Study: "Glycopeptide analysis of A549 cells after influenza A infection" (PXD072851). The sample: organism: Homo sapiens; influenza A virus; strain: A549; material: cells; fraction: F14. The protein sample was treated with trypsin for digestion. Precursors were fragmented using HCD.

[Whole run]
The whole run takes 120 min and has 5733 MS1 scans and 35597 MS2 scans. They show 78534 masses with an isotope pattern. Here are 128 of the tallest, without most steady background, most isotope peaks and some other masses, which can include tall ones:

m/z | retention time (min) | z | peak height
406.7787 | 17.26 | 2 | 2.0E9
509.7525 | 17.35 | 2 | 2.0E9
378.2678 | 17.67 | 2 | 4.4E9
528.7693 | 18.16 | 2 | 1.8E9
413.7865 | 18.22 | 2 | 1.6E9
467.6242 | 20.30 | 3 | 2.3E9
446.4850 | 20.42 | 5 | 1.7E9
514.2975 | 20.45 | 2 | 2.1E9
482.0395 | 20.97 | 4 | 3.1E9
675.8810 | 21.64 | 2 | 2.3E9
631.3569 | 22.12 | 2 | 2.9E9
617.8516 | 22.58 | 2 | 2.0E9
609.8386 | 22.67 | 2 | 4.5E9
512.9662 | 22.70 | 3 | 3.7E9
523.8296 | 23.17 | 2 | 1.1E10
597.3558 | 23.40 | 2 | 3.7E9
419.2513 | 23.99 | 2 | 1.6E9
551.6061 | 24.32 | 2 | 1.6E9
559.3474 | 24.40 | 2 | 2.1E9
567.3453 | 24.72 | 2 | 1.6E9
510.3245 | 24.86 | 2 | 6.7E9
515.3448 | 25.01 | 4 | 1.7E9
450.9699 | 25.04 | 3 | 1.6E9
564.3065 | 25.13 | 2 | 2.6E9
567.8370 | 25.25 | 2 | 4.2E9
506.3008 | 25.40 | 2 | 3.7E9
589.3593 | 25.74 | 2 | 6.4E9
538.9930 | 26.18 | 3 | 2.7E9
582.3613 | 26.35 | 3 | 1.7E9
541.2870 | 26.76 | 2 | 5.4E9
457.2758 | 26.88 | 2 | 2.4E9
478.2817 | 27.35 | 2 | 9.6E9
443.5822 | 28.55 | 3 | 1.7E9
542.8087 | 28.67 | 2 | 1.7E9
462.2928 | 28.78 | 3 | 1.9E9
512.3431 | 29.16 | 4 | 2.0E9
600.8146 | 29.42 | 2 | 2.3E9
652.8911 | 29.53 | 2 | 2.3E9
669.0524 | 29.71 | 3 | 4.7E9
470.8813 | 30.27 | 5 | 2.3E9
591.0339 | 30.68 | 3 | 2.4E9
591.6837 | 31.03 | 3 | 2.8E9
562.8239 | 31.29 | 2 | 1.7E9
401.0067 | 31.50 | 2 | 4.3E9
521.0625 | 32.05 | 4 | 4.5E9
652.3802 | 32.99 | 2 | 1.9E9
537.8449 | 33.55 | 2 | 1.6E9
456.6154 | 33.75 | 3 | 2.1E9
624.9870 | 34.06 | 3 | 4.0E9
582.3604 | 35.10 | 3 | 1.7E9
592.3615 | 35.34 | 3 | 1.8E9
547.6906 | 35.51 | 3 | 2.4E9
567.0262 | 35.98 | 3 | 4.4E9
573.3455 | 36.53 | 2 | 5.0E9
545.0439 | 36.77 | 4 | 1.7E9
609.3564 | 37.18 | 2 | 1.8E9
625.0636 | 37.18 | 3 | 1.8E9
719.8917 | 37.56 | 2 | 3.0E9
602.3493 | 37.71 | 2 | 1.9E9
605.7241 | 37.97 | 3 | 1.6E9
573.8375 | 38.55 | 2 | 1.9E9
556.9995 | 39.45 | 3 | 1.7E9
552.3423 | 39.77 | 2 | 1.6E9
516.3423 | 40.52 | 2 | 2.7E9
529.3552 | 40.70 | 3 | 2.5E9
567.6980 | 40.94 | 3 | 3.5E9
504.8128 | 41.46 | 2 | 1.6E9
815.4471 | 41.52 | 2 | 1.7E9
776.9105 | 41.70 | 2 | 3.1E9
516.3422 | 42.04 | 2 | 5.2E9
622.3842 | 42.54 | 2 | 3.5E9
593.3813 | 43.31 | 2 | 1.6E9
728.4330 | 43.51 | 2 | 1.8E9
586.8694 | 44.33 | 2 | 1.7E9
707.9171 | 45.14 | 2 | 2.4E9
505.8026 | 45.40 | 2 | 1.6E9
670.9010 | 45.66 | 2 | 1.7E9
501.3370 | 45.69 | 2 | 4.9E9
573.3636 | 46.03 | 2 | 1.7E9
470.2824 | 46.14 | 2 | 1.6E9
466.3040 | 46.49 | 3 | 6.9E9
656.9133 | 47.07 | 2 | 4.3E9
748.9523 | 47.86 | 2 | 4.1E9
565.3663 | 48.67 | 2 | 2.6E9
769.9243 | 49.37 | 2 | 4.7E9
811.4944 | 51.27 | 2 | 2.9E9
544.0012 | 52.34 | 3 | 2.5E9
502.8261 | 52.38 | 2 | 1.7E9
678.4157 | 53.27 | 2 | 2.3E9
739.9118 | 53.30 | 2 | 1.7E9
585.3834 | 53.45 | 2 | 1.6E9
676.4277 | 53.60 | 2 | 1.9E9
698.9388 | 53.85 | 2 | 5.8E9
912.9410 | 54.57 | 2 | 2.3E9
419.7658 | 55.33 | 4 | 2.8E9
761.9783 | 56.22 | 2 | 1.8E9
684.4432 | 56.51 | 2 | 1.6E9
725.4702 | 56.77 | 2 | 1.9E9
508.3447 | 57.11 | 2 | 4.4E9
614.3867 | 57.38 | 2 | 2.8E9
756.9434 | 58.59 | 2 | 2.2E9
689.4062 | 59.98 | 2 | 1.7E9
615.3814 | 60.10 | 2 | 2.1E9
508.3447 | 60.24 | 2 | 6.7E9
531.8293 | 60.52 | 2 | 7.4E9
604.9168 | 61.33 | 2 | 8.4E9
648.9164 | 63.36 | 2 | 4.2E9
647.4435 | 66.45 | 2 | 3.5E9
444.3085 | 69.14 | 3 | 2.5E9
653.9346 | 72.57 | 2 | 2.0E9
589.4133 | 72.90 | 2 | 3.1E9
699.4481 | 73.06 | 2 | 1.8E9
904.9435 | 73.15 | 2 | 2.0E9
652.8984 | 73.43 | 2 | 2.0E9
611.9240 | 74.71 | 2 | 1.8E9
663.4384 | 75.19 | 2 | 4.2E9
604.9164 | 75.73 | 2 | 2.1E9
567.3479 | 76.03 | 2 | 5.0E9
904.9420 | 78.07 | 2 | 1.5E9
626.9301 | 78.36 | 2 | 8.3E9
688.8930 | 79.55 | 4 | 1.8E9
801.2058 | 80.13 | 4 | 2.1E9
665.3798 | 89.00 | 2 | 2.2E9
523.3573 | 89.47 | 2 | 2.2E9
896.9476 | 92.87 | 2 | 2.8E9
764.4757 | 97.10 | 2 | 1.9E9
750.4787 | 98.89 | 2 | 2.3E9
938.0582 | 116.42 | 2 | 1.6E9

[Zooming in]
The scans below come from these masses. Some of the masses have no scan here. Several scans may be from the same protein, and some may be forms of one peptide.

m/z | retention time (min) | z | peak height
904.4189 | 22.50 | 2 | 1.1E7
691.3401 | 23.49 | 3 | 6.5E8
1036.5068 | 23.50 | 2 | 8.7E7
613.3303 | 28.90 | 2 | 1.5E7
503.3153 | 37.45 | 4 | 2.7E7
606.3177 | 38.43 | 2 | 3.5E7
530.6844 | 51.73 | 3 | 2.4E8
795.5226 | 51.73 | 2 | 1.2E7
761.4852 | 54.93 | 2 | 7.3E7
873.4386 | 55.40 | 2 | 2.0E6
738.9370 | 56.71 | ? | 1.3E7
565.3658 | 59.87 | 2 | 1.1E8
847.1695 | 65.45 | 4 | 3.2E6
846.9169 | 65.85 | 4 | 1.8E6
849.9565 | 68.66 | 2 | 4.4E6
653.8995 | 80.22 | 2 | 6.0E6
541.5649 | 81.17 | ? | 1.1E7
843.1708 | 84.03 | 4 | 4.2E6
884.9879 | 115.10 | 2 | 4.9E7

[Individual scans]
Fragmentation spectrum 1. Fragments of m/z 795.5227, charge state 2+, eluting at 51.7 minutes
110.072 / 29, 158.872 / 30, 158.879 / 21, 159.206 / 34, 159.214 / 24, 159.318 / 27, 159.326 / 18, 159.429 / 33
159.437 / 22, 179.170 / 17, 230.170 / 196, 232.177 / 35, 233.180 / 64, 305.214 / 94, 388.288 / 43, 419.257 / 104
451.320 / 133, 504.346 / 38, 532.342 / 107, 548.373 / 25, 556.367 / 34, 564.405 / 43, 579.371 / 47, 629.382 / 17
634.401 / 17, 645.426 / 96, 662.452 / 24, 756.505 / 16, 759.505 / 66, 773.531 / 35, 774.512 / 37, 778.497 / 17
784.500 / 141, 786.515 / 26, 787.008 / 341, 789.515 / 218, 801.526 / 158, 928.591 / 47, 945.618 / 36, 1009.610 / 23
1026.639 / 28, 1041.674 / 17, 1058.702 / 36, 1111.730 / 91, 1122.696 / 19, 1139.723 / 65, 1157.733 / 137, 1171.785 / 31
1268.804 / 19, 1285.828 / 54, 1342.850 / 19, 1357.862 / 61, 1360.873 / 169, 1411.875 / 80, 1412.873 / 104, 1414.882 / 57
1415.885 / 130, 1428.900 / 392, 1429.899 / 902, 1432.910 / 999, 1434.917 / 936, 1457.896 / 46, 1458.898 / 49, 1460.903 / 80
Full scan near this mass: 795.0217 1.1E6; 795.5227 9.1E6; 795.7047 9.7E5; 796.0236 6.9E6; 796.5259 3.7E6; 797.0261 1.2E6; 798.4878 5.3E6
Sequences that fit:
  [TMTpro]-NIIRPQLK[TMTpro], probability 0.99
Ions assigned: 305.21 is tag ion | 419.26 is b1 | 451.32 is y1 | 504.35 is a2 | 532.34 is b2 | 564.41 is y2 | 645.43 is b3 | 773.53 is a4 | 784.50 is b4-NH3 | 786.52 is p-H2O^2 | 787.01 is p-NH3^2 | 789.52 is y4 | 801.53 is b4 | 928.59 is y5-NH3 | 945.62 is y5 | 1009.61 is b6-NH3 | 1026.64 is b6 | 1041.67 is y6-NH3 | 1058.70 is y6 | 1111.73 is a7 | 1122.70 is b7-NH3 | 1139.72 is b7 | 1171.79 is y7

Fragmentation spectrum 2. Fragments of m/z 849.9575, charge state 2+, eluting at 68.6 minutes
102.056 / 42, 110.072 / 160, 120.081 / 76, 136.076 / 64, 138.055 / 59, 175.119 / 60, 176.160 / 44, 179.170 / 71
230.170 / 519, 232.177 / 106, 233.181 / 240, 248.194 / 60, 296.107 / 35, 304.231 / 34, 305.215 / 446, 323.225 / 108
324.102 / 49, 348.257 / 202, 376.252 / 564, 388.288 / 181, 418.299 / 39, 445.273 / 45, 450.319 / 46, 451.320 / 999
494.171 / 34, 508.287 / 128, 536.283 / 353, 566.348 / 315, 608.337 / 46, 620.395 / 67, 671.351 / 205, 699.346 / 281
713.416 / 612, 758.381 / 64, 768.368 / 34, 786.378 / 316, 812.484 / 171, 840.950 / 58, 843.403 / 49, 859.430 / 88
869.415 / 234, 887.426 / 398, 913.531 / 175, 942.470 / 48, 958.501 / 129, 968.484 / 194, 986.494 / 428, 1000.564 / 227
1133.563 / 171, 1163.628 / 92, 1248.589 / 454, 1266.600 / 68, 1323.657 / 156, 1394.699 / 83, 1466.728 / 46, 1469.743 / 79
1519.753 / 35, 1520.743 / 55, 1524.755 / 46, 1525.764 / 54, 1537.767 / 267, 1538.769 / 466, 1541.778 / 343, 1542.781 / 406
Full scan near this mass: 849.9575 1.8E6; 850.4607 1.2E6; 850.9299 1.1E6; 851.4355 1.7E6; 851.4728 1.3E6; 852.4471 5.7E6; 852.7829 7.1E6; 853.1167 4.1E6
Sequences that fit:
  [TMTpro]-AC[Carbamidomethyl]YSTVFDK[TMTpro], probability 0.99
Ions assigned: 120.08 is F immonium | 136.08 is Y immonium | 296.11 is int(C[Carbamidomethyl]Y-CO) | 305.22 is tag ion | 324.10 is int(C[Carbamidomethyl]Y) | 348.26 is a1 | 376.25 is b1 | 451.32 is y1 | 508.29 is a2 | 536.28 is b2 | 566.35 is y2 | 671.35 is a3 | 699.35 is b3 | 713.42 is y3 | 758.38 is a4 | 768.37 is b4-H2O | 786.38 is b4 | 812.48 is y4 | 840.95 is p-H2O^2 | 859.43 is a5 | 869.42 is b5-H2O | 887.43 is b5 | 913.53 is y5 | 958.50 is a6 | 968.48 is b6-H2O | 986.49 is b6 | 1000.56 is y6 | 1133.56 is b7 | 1163.63 is y7 | 1248.59 is b8 | 1323.66 is y8

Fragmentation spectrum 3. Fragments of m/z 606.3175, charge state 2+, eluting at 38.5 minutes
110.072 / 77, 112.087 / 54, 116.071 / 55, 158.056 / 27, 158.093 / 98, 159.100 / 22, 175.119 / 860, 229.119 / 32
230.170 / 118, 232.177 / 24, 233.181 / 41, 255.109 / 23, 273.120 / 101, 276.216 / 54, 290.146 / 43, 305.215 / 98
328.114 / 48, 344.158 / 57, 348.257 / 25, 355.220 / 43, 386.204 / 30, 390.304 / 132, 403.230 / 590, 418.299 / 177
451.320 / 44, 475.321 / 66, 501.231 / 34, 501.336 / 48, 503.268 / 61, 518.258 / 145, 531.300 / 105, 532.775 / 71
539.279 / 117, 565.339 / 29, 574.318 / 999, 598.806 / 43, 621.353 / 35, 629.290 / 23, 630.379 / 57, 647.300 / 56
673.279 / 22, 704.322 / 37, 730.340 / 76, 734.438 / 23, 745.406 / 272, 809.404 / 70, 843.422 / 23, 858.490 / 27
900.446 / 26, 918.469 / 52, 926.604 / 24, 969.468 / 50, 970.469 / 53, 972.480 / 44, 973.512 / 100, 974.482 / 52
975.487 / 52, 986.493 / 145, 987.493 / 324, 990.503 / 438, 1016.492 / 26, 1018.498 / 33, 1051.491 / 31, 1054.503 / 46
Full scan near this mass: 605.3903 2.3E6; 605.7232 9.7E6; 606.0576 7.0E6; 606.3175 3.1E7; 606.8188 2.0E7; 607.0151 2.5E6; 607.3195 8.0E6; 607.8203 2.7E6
Sequences that fit:
  [TMTpro]-LM[Oxidation]EDLDR, probability 0.99
Ions assigned: 112.09 is R-NH3 immonium | 158.09 is y1-NH3 | 175.12 is y1 | 273.12 is y2-NH3 | 290.15 is y2 | 305.22 is tag ion | 386.20 is y3-NH3 | 390.30 is a1 | 403.23 is y3 | 418.30 is b1 | 501.23 is y4-NH3 | 501.34 is b2-CH4SO | 518.26 is y4 | 565.34 is b2 | 574.32 is p-CH4SO^2 | 629.29 is y5-H2O | 630.38 is b3-CH4SO | 647.30 is y5 | 730.34 is y6-CH4SO | 745.41 is b4-CH4SO | 809.40 is b4 | 858.49 is b5-CH4SO | 973.51 is b6-CH4SO

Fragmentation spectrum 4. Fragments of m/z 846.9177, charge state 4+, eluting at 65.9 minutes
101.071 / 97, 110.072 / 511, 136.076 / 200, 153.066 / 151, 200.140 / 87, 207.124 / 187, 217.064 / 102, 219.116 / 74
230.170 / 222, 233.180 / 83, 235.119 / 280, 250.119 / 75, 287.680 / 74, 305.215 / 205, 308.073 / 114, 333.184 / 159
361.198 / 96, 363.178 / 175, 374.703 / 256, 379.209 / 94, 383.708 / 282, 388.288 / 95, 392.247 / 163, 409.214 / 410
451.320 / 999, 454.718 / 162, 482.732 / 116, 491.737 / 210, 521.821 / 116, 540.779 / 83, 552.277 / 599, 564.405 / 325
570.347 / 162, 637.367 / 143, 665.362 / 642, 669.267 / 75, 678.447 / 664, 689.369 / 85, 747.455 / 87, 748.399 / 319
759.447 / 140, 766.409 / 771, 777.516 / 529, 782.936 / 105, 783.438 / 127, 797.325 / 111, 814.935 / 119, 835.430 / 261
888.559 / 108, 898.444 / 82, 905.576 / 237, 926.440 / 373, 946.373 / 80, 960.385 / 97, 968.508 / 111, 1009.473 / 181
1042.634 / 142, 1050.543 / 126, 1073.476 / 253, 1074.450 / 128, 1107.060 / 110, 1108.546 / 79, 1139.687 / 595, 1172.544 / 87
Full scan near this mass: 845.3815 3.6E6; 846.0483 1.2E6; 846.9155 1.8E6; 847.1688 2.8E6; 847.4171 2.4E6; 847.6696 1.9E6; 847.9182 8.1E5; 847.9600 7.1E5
Sequences that fit:
  [TMTpro]-SC[Carbamidomethyl]LTC[Carbamidomethyl]M[Oxidation]VNYC[Carbamidomethyl]EEHLQPHQVNIK[TMTpro], probability 0.99
Ions assigned: 101.07 is Q immonium | 110.07 is H immonium | 136.08 is Y immonium | 207.12 is int(PH-CO) | 235.12 is int(PH) | 305.22 is tag ion | 308.07 is int(C[Carbamidomethyl]M[Oxidation]) | 363.18 is int(QPH) | 379.21 is int(HLQ) | 392.25 is b1 | 451.32 is y1 | 521.82 is y6^2 | 552.28 is b2 | 564.41 is y2 | 570.35 is y7^2 | 637.37 is a3 | 665.36 is b3 | 678.45 is y3 | 689.37 is int(PHQVNI) | 748.40 is b4-H2O | 759.45 is y10^2 | 766.41 is b4 | 777.52 is y4 | 898.44 is a5 | 905.58 is y5 | 926.44 is b5 | 968.51 is y13^2 | 1009.47 is b6-CH4SO | 1042.63 is y6 | 1073.48 is b6 | 1107.06 is y15^2 | 1108.55 is b7-CH4SO | 1139.69 is y7 | 1172.54 is b7

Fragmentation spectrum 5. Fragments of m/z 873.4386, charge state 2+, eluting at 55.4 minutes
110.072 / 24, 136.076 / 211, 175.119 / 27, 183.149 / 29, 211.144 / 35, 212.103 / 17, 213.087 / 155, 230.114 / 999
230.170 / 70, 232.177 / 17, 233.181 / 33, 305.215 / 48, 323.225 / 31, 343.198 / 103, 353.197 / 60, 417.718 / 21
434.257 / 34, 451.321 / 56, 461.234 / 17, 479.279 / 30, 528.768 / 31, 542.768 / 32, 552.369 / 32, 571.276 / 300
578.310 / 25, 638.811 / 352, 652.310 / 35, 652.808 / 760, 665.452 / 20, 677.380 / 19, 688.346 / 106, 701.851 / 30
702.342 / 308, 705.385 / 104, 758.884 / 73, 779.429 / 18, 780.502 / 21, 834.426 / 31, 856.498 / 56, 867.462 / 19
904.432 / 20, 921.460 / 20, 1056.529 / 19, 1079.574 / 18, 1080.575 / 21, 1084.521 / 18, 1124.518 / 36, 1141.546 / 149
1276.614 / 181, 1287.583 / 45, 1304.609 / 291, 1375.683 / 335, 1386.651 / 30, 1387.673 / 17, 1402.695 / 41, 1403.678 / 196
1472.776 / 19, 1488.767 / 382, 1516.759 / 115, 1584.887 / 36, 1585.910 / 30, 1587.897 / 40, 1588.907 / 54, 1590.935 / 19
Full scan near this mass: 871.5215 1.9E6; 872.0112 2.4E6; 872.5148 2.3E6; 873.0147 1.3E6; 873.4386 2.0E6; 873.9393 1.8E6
Sequences that fit:
  [TMTpro]-REDESYGYVLPN, probability 0.99
Ions assigned: 136.08 is Y immonium | 183.15 is int(LP-CO) | 211.14 is int(LP) | 212.10 is y2-H2O | 213.09 is y2-NH3 | 230.11 is y2 | 305.22 is tag ion | 343.20 is y3 | 542.77 is b6^2 | 571.28 is b7^2 | 652.81 is b8^2 | 702.34 is b9^2 | 705.39 is b3 | 758.88 is b10^2 | 834.43 is b4 | 904.43 is b5-NH3 | 921.46 is b5 | 1056.53 is a6 | 1084.52 is b6 | 1124.52 is b7-NH3 | 1141.55 is b7 | 1276.61 is a8 | 1287.58 is b8-NH3 | 1304.61 is b8 | 1375.68 is a9 | 1386.65 is b9-NH3 | 1403.68 is b9 | 1488.77 is a10 | 1516.76 is b10

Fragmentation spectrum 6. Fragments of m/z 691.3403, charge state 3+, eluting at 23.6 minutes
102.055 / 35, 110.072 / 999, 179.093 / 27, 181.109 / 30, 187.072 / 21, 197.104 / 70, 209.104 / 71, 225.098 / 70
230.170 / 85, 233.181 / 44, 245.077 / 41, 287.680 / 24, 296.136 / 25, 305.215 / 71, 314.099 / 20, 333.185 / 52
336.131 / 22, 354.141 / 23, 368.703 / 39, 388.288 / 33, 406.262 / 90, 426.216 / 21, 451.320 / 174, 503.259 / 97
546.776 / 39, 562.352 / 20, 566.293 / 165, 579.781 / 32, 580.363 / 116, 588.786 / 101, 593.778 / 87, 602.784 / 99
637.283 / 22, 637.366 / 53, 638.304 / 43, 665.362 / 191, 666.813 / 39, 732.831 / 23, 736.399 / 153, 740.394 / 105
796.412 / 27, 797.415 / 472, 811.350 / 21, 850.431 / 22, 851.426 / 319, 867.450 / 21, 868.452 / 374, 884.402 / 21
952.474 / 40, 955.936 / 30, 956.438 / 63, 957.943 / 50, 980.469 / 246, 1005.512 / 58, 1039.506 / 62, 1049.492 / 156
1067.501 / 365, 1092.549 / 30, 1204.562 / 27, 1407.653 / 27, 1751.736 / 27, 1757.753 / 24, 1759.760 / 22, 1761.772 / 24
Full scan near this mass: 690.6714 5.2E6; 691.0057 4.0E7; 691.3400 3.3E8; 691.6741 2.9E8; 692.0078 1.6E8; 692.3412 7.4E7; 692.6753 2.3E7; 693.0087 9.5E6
Sequences that fit:
  [TMTpro]-TC[Carbamidomethyl]VADESHAGC[Carbamidomethyl]EK[TMTpro], probability 0.99
Ions assigned: 102.06 is E immonium | 110.07 is H immonium | 181.11 is int(HA-CO) | 187.07 is int(AD) | 197.10 is int(SH-CO) | 209.10 is int(HA) | 225.10 is int(SH) | 245.08 is int(DE) | 296.14 is int(SHA) | 305.22 is tag ion | 336.13 is int(ESH-H2O) | 354.14 is int(ESH) | 406.26 is b1 | 426.22 is y5-NH3^2 | 451.32 is y1 | 503.26 is y6^2 | 546.78 is y7^2 | 562.35 is y2-H2O | 566.29 is b2 | 580.36 is y2 | 593.78 is b8-H2O^2 | 602.78 is b8^2 | 637.37 is a3 | 638.30 is b9^2 | 665.36 is b3 | 666.81 is b10^2 | 736.40 is b4 | 740.39 is y3 | 797.42 is y4 | 811.35 is b12^2 | 851.43 is b5 | 868.45 is y5 | 952.47 is a6 | 980.47 is b6 | 1005.51 is y6 | 1039.51 is a7 | 1049.49 is b7-H2O | 1067.50 is b7 | 1092.55 is y7 | 1204.56 is b8 | 1407.65 is y10

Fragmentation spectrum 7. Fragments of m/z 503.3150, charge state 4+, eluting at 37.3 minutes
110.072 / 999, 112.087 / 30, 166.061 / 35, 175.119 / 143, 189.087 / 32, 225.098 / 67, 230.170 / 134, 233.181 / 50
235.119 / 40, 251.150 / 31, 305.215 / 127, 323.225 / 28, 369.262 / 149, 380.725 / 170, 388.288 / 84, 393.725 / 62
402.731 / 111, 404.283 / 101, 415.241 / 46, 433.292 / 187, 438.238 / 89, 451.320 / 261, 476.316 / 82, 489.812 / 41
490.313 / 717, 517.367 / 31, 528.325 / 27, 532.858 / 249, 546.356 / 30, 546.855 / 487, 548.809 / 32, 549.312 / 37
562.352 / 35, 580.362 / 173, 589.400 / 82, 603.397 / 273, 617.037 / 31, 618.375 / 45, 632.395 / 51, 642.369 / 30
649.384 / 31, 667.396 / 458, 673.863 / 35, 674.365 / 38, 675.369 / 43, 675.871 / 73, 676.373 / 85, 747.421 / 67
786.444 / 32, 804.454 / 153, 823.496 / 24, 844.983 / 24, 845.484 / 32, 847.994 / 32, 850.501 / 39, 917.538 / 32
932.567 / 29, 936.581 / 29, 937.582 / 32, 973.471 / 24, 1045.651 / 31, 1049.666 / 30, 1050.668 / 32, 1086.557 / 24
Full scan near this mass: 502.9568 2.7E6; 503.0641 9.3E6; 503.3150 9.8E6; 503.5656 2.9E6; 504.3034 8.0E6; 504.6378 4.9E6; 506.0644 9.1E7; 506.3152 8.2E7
Sequences that fit:
  [TMTpro]-K[TMTpro]QNLLHSEK[TMTpro] with an M+1 precursor, probability 0.99
Ions assigned: 110.07 is H immonium | 225.10 is int(HS) | 251.15 is int(LH) | 305.22 is tag ion | 369.26 is b1^2 | 393.73 is y4-H2O^2 | 402.73 is y4^2 | 433.29 is b2^2 | 451.32 is y1 | 490.31 is b3^2 | 546.86 is b4^2 | 562.35 is y2-H2O | 580.36 is y2 | 603.40 is b5^2 | 649.38 is y3-H2O | 667.40 is y3 | 786.44 is y4-H2O | 804.45 is y4 | 917.54 is y5

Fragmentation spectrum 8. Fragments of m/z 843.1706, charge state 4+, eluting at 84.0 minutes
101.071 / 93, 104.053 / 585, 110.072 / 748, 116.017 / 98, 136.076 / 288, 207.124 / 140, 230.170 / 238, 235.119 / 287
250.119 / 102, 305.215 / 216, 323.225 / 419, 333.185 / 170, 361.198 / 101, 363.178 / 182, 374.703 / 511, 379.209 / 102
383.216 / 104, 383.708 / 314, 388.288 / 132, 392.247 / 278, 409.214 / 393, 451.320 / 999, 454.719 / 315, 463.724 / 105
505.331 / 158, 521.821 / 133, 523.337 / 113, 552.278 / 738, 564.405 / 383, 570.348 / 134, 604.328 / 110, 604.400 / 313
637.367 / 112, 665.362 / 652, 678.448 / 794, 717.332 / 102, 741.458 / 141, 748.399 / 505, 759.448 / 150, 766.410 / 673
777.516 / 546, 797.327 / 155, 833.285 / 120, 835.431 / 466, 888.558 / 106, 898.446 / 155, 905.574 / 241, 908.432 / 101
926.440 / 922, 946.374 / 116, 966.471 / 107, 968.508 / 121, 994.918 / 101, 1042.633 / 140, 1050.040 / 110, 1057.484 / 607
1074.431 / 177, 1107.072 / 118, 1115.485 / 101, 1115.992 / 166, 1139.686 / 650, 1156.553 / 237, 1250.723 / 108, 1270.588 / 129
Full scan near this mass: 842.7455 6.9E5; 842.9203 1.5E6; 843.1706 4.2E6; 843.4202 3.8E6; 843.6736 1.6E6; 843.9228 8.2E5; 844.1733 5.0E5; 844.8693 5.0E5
Sequences that fit:
  [TMTpro]-SC[Carbamidomethyl]LTC[Carbamidomethyl]MVNYC[Carbamidomethyl]EEHLQPHQVNIK[TMTpro] with an M+1 precursor, probability 0.99
Ions assigned: 101.07 is Q immonium | 104.05 is M immonium | 110.07 is H immonium | 136.08 is Y immonium | 207.12 is int(PH-CO) | 235.12 is int(PH) | 305.22 is tag ion | 363.18 is int(QPH) | 379.21 is int(HLQ) | 392.25 is b1 | 451.32 is y1 | 521.82 is y6^2 | 552.28 is b2 | 564.41 is y2 | 570.35 is y7^2 | 637.37 is a3 | 665.36 is b3 | 678.45 is y3 | 748.40 is b4-H2O | 759.45 is y10^2 | 766.41 is b4 | 777.52 is y4 | 898.45 is a5 | 905.57 is y5 | 908.43 is b5-H2O | 926.44 is b5 | 968.51 is y13^2 | 994.92 is b13^2 | 1042.63 is y6 | 1050.04 is y14^2 | 1057.48 is b6 | 1115.49 is b15^2 | 1115.99 is b15^2 13C | 1139.69 is y7 | 1156.55 is b7 | 1250.72 is y8-NH3 | 1270.59 is b8

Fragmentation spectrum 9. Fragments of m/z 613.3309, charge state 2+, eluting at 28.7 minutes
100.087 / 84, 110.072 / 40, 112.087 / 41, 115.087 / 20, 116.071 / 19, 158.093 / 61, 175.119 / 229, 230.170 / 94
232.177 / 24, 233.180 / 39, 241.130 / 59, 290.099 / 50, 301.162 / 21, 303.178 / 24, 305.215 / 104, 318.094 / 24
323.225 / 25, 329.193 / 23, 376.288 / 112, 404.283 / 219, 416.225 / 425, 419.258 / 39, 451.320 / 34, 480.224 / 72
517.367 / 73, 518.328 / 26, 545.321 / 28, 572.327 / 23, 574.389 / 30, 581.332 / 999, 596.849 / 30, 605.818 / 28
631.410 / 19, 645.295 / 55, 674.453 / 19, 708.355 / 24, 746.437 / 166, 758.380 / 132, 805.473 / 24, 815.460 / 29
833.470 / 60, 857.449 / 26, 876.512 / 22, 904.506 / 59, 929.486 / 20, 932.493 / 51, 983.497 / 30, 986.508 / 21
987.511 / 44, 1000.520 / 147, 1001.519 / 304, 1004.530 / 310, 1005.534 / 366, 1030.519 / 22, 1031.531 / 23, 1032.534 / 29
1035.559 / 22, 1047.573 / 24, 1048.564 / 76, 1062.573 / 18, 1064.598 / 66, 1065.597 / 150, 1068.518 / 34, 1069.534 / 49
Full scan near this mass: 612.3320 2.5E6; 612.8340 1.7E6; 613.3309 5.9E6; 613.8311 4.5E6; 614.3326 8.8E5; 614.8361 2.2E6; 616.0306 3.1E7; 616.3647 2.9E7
Sequences that fit:
  [TMTpro]-VLGGDSAM[Oxidation]R, probability 0.99
Ions assigned: 112.09 is R-NH3 immonium | 158.09 is y1-NH3 | 175.12 is y1 | 305.22 is tag ion | 329.19 is y3-CH4SO | 376.29 is a1 | 404.28 is b1 | 416.23 is y4-CH4SO | 480.22 is y4 | 517.37 is b2 | 574.39 is b3 | 581.33 is p-CH4SO^2 | 631.41 is b4 | 645.30 is y7-CH4SO | 746.44 is b5 | 758.38 is y8-CH4SO | 805.47 is a6 | 815.46 is b6-H2O | 833.47 is b6 | 876.51 is a7 | 904.51 is b7

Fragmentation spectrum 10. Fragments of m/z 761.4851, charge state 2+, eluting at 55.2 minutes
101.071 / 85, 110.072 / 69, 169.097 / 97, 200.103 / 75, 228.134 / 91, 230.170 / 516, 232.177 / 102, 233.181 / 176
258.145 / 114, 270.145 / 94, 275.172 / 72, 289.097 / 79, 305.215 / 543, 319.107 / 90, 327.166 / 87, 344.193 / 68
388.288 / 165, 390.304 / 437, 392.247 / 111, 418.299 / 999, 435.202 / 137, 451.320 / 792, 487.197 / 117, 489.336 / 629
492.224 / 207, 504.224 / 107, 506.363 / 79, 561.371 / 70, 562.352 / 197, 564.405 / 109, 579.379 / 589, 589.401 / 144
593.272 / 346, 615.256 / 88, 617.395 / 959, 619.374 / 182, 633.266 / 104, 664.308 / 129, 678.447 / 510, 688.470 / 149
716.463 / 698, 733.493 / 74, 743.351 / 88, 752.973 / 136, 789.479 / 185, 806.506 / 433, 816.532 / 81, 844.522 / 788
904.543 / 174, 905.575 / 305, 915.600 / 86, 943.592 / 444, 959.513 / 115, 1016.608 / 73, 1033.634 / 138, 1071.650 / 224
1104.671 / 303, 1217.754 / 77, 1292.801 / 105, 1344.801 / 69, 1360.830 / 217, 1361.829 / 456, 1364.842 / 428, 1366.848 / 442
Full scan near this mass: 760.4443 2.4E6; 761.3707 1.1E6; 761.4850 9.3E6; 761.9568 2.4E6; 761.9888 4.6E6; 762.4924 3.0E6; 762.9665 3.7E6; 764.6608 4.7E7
Sequences that fit:
  [TMTpro]-LAQVQVQK[TMTpro], probability 0.99
Ions assigned: 101.07 is Q immonium | 200.10 is int(AQ) | 228.13 is int(QV) | 305.22 is tag ion | 390.30 is a1 | 418.30 is b1 | 451.32 is y1 | 489.34 is b2 | 561.37 is y2-H2O | 562.35 is y2-NH3 | 579.38 is y2 | 589.40 is a3 | 617.40 is b3 | 678.45 is y3 | 688.47 is a4 | 716.46 is b4 | 752.97 is p-NH3^2 | 789.48 is y4-NH3 | 806.51 is y4 | 816.53 is a5 | 844.52 is b5 | 905.58 is y5 | 915.60 is a6 | 943.59 is b6 | 1016.61 is y6-NH3 | 1033.63 is y6 | 1071.65 is b7 | 1104.67 is y7

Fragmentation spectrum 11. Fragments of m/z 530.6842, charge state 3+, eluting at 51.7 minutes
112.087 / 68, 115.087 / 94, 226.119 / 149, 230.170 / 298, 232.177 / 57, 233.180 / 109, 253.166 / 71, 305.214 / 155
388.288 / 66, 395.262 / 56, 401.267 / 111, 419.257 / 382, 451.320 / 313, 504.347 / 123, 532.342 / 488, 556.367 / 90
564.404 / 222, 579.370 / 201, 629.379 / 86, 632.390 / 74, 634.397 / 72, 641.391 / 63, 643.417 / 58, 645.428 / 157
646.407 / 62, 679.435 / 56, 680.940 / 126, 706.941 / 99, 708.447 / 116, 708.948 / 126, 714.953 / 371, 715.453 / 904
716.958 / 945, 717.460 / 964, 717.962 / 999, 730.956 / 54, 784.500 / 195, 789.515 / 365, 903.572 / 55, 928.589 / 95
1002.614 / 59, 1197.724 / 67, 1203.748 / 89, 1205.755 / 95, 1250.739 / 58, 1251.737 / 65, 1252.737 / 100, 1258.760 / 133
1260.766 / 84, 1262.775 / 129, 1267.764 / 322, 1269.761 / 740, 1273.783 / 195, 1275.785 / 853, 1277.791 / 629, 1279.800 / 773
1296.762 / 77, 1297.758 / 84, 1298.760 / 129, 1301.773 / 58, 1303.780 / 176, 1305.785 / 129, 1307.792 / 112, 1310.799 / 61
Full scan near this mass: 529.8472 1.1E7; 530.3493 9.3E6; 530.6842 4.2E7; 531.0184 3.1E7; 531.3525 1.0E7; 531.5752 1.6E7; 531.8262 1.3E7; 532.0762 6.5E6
The same neutral mass as scan 1, at another charge and at about the same time. The peaks in common include that scan's b1, b2, b3, y1, y2 and y4.
Sequences that fit:
  [TMTpro]-NIIRPQLK[TMTpro], probability 0.99
Ions assigned: 112.09 is R-NH3 immonium | 305.21 is tag ion | 395.26 is y4^2 | 401.27 is b4^2 | 419.26 is b1 | 451.32 is y1 | 504.35 is a2 | 532.34 is b2 | 564.40 is y2 | 645.43 is b3 | 784.50 is b4-NH3 | 789.52 is y4 | 928.59 is y5-NH3

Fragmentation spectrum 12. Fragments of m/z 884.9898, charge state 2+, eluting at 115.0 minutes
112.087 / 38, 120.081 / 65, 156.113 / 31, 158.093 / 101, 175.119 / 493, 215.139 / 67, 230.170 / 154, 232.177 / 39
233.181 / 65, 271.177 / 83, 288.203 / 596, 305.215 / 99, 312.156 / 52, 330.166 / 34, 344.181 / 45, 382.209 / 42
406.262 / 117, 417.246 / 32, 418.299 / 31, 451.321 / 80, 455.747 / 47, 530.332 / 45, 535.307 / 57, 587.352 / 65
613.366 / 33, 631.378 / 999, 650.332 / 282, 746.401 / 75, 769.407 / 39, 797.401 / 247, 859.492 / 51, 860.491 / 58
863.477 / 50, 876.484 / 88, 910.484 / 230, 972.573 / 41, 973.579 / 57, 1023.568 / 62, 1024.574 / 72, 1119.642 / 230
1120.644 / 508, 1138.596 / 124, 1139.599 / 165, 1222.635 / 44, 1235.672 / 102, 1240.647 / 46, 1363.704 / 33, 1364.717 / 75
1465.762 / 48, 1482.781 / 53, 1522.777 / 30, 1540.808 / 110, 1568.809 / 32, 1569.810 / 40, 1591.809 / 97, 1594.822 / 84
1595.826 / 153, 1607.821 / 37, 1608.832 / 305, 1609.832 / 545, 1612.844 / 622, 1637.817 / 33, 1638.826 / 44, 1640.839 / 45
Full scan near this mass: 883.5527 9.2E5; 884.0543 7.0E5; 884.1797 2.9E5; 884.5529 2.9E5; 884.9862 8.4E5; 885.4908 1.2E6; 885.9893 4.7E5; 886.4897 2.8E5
Sequences that fit:
  [TMTpro]-TEDFIIDTLELR, probability 0.99
Ions assigned: 112.09 is R-NH3 immonium | 120.08 is F immonium | 158.09 is y1-NH3 | 175.12 is y1 | 215.14 is int(TL) | 271.18 is y2-NH3 | 288.20 is y2 | 305.22 is tag ion | 312.16 is int(IDT-H2O) | 330.17 is int(IDT) | 344.18 is int(TLE) | 406.26 is b1 | 417.25 is y3 | 530.33 is y4 | 535.31 is b2 | 613.37 is y5-H2O | 631.38 is y5 | 650.33 is b3 | 746.40 is y6 | 769.41 is a4 | 797.40 is b4 | 859.49 is y7 | 910.48 is b5 | 972.57 is y8 | 1023.57 is b6 | 1024.57 is b6 13C | 1119.64 is y9 | 1138.60 is b7 | 1139.60 is b7 13C | 1363.70 is y11

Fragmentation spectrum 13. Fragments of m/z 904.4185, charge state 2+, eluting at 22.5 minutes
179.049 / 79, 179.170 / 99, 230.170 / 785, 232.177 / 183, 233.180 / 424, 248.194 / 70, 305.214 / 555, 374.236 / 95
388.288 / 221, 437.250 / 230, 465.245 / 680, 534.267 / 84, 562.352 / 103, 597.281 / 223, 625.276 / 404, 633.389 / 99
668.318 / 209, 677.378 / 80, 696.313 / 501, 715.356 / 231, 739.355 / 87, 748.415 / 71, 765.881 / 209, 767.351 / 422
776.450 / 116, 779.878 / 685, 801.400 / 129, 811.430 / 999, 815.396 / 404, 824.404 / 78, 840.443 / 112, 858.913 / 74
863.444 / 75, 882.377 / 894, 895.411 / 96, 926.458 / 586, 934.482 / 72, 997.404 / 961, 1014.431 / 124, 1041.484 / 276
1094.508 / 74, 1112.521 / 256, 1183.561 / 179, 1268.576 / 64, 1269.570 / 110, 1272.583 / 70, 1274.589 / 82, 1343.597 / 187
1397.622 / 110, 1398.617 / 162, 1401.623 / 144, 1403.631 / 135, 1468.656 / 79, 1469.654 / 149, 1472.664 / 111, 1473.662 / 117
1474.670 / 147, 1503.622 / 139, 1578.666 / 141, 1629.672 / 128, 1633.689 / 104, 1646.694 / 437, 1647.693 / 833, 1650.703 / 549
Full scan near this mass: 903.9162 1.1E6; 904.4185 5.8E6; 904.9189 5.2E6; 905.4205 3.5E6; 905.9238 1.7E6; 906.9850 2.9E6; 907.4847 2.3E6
Sequences that fit:
  [TMTpro]-C[Carbamidomethyl]C[Carbamidomethyl]AADDK[TMTpro]EAC[Carbamidomethyl], probability 0.99
Ions assigned: 179.05 is y1 | 305.21 is tag ion | 437.25 is a1 | 465.25 is b1 | 562.35 is int(K[TMTpro]E) | 597.28 is a2 | 625.28 is b2 | 633.39 is int(K[TMTpro]EA) | 668.32 is a3 | 677.38 is int(DK[TMTpro]E) | 696.31 is b3 | 715.36 is b7^2 | 739.36 is a4 | 748.42 is int(DK[TMTpro]EA) | 767.35 is b4 | 779.88 is b8^2 | 811.43 is y4 | 815.40 is b9^2 | 882.38 is b5 | 895.41 is p-H2O^2 | 926.46 is y5 | 997.40 is b6 | 1041.48 is y6 | 1094.51 is y7-H2O | 1112.52 is y7 | 1183.56 is y8 | 1343.60 is y9

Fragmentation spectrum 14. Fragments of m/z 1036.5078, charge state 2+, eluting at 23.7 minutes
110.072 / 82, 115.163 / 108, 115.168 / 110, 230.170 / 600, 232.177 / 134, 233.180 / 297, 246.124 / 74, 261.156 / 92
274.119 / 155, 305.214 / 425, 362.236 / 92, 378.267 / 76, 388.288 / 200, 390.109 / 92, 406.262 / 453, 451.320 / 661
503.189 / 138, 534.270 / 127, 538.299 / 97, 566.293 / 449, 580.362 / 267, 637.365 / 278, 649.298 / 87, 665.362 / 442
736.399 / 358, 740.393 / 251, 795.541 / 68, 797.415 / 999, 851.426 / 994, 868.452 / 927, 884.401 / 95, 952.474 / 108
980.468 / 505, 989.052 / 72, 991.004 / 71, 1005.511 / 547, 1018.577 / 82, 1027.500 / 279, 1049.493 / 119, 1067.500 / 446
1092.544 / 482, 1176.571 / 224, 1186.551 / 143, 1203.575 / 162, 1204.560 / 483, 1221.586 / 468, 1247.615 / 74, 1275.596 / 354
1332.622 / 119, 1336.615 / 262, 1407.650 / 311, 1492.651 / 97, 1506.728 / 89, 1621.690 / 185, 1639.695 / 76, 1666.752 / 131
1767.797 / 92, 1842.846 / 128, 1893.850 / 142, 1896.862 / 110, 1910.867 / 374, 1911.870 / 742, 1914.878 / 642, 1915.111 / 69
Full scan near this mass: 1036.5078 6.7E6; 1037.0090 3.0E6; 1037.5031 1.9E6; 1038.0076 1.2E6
Same neutral mass as scan 6, in a different charge state and at about the same time. Shared peaks include scan 6's y1, y2, y3, y4, y5, y6, y7 and y10.
Sequences that fit:
  [TMTpro]-TC[Carbamidomethyl]VADESHAGC[Carbamidomethyl]EK[TMTpro], probability 0.99
Ions assigned: 110.07 is H immonium | 305.21 is tag ion | 378.27 is a1 | 406.26 is b1 | 451.32 is y1 | 538.30 is a2 | 566.29 is b2 | 580.36 is y2 | 637.37 is a3 | 665.36 is b3 | 736.40 is b4 | 740.39 is y3 | 797.42 is y4 | 851.43 is b5 | 868.45 is y5 | 952.47 is a6 | 980.47 is b6 | 1005.51 is y6 | 1027.50 is p-H2O^2 | 1049.49 is b7-H2O | 1067.50 is b7 | 1092.54 is y7 | 1176.57 is a8 | 1186.55 is b8-H2O | 1203.58 is y8-H2O | 1204.56 is b8 | 1221.59 is y8 | 1275.60 is b9 | 1332.62 is b10 | 1336.62 is y9 | 1407.65 is y10 | 1492.65 is b11 | 1506.73 is y11 | 1621.69 is b12 | 1666.75 is y12

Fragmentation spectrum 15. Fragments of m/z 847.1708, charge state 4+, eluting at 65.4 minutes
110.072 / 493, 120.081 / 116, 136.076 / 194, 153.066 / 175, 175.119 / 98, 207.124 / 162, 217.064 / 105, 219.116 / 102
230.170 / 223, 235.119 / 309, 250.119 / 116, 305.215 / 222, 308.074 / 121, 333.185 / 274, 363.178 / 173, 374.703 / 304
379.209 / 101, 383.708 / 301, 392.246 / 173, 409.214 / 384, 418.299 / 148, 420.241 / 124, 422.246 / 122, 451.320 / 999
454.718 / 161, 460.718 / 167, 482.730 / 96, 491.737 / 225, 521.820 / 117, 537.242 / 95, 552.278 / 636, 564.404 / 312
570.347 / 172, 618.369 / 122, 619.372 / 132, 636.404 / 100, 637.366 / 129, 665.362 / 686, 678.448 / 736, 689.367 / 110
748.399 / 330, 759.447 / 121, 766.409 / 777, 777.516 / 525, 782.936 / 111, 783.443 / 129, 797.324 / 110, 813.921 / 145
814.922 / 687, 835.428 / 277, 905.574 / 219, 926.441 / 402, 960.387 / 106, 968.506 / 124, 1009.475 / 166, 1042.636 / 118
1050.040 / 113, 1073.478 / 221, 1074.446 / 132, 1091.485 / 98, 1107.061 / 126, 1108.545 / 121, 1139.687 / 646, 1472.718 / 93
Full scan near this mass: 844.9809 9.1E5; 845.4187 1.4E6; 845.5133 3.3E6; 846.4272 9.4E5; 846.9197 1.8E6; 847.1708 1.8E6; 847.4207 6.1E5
Sequences that fit:
  [TMTpro]-SC[Carbamidomethyl]LTC[Carbamidomethyl]M[Oxidation]VNYC[Carbamidomethyl]EEHLQPHQVNIK[TMTpro] with an M+1 precursor, probability 0.99
Ions assigned: 110.07 is H immonium | 136.08 is Y immonium | 207.12 is int(PH-CO) | 235.12 is int(PH) | 305.22 is tag ion | 308.07 is int(C[Carbamidomethyl]M[Oxidation]) | 363.18 is int(QPH) | 379.21 is int(HLQ) | 392.25 is b1 | 451.32 is y1 | 521.82 is y6^2 | 552.28 is b2 | 564.40 is y2 | 570.35 is y7^2 | 637.37 is a3 | 665.36 is b3 | 678.45 is y3 | 748.40 is b4-H2O | 759.45 is y10^2 | 766.41 is b4 | 777.52 is y4 | 905.57 is y5 | 926.44 is b5 | 968.51 is y13^2 | 1009.48 is b6-CH4SO | 1042.64 is y6 | 1050.04 is y14^2 | 1073.48 is b6 | 1107.06 is y15^2 | 1108.55 is b7-CH4SO | 1139.69 is y7

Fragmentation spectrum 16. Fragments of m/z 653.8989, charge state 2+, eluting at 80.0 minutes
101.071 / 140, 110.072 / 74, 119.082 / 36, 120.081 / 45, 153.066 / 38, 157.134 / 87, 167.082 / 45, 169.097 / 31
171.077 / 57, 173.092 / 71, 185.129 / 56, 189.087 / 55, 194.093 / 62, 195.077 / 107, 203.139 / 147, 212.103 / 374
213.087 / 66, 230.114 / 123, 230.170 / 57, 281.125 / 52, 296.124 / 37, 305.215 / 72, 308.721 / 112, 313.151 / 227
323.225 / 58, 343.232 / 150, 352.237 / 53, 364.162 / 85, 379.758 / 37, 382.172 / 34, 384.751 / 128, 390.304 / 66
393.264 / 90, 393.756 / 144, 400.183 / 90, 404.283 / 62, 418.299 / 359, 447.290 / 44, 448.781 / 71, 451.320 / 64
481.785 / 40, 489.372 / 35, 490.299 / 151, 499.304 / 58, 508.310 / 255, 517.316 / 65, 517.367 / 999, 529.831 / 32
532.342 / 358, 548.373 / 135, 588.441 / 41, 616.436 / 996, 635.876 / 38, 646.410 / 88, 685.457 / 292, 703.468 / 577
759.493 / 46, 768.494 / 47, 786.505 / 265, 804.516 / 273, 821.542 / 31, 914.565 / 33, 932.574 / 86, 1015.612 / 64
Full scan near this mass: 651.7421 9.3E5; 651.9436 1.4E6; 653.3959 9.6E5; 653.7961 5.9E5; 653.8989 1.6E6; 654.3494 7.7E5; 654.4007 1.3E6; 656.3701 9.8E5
Sequences that fit:
  [TMTpro]-LVVSTQTALA, probability 0.95
Ions assigned: 101.07 is Q immonium | 171.08 is int(ST-H2O) | 173.09 is int(TA) | 185.13 is y2-H2O | 189.09 is int(ST) | 203.14 is y2 | 212.10 is int(TQ-H2O) | 230.11 is int(TQ) | 305.22 is tag ion | 390.30 is a1 | 418.30 is b1 | 489.37 is a2 | 517.37 is b2 | 588.44 is a3 | 616.44 is b3 | 685.46 is b4-H2O | 703.47 is b4 | 786.51 is b5-H2O | 804.52 is b5 | 914.57 is b6-H2O | 932.57 is b6 | 1015.61 is b7-H2O

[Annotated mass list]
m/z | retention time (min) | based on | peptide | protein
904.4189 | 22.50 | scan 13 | [TMTpro]-C[Carbamidomethyl]C[Carbamidomethyl]AADDK[TMTpro]EAC[Carbamidomethyl] | ALB of Bos taurus, a contaminant
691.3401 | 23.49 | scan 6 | [TMTpro]-TC[Carbamidomethyl]VADESHAGC[Carbamidomethyl]EK[TMTpro] | ALB of Bos taurus, a contaminant
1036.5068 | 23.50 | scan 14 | [TMTpro]-TC[Carbamidomethyl]VADESHAGC[Carbamidomethyl]EK[TMTpro] | ALB of Bos taurus, a contaminant
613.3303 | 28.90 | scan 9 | [TMTpro]-VLGGDSAM[Oxidation]R | PHAX
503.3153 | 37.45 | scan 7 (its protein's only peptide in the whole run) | [TMTpro]-K[TMTpro]QNLLHSEK[TMTpro] with an M+1 precursor | PPP1R12A (rests on one peptide)
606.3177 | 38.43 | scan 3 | [TMTpro]-LM[Oxidation]EDLDR | S100A6
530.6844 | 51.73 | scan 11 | [TMTpro]-NIIRPQLK[TMTpro] | EXOSC10
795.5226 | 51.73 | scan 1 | [TMTpro]-NIIRPQLK[TMTpro] | EXOSC10
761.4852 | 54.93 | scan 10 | [TMTpro]-LAQVQVQK[TMTpro] | EXOSC10
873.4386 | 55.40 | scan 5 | [TMTpro]-REDESYGYVLPN | EXOSC10
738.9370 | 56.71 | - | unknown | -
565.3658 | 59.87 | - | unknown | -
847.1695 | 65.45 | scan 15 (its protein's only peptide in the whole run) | [TMTpro]-SC[Carbamidomethyl]LTC[Carbamidomethyl]M[Oxidation]VNYC[Carbamidomethyl]EEHLQPHQVNIK[TMTpro] with an M+1 precursor | TRIM16 (rests on one peptide)
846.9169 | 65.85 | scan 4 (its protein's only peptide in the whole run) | [TMTpro]-SC[Carbamidomethyl]LTC[Carbamidomethyl]M[Oxidation]VNYC[Carbamidomethyl]EEHLQPHQVNIK[TMTpro] | TRIM16 (rests on one peptide)
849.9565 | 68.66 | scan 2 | [TMTpro]-AC[Carbamidomethyl]YSTVFDK[TMTpro] | ALB of Bos taurus, a contaminant
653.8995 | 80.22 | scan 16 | [TMTpro]-LVVSTQTALA | ALB of Bos taurus, a contaminant
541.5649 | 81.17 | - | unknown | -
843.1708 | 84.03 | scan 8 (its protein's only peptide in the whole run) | [TMTpro]-SC[Carbamidomethyl]LTC[Carbamidomethyl]MVNYC[Carbamidomethyl]EEHLQPHQVNIK[TMTpro] with an M+1 precursor | TRIM16 (rests on one peptide)
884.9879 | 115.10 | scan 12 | [TMTpro]-TEDFIIDTLELR | EXOSC10

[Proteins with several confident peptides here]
- Scans 1, 5, 10, 11 and 12: 4 peptides of Exosome complex component 10 (EXOSC10, Q01780). These scans cover residues 179-186, 335-346, 523-534 and 726-733 of its 885 residues.
- Scans 2, 6, 13, 14 and 16: 4 peptides of Albumin (ALB, P02769, Bos taurus), a common contaminant. These scans cover residues 76-88, 391-399, 581-590 and 598-607 of its 607 residues.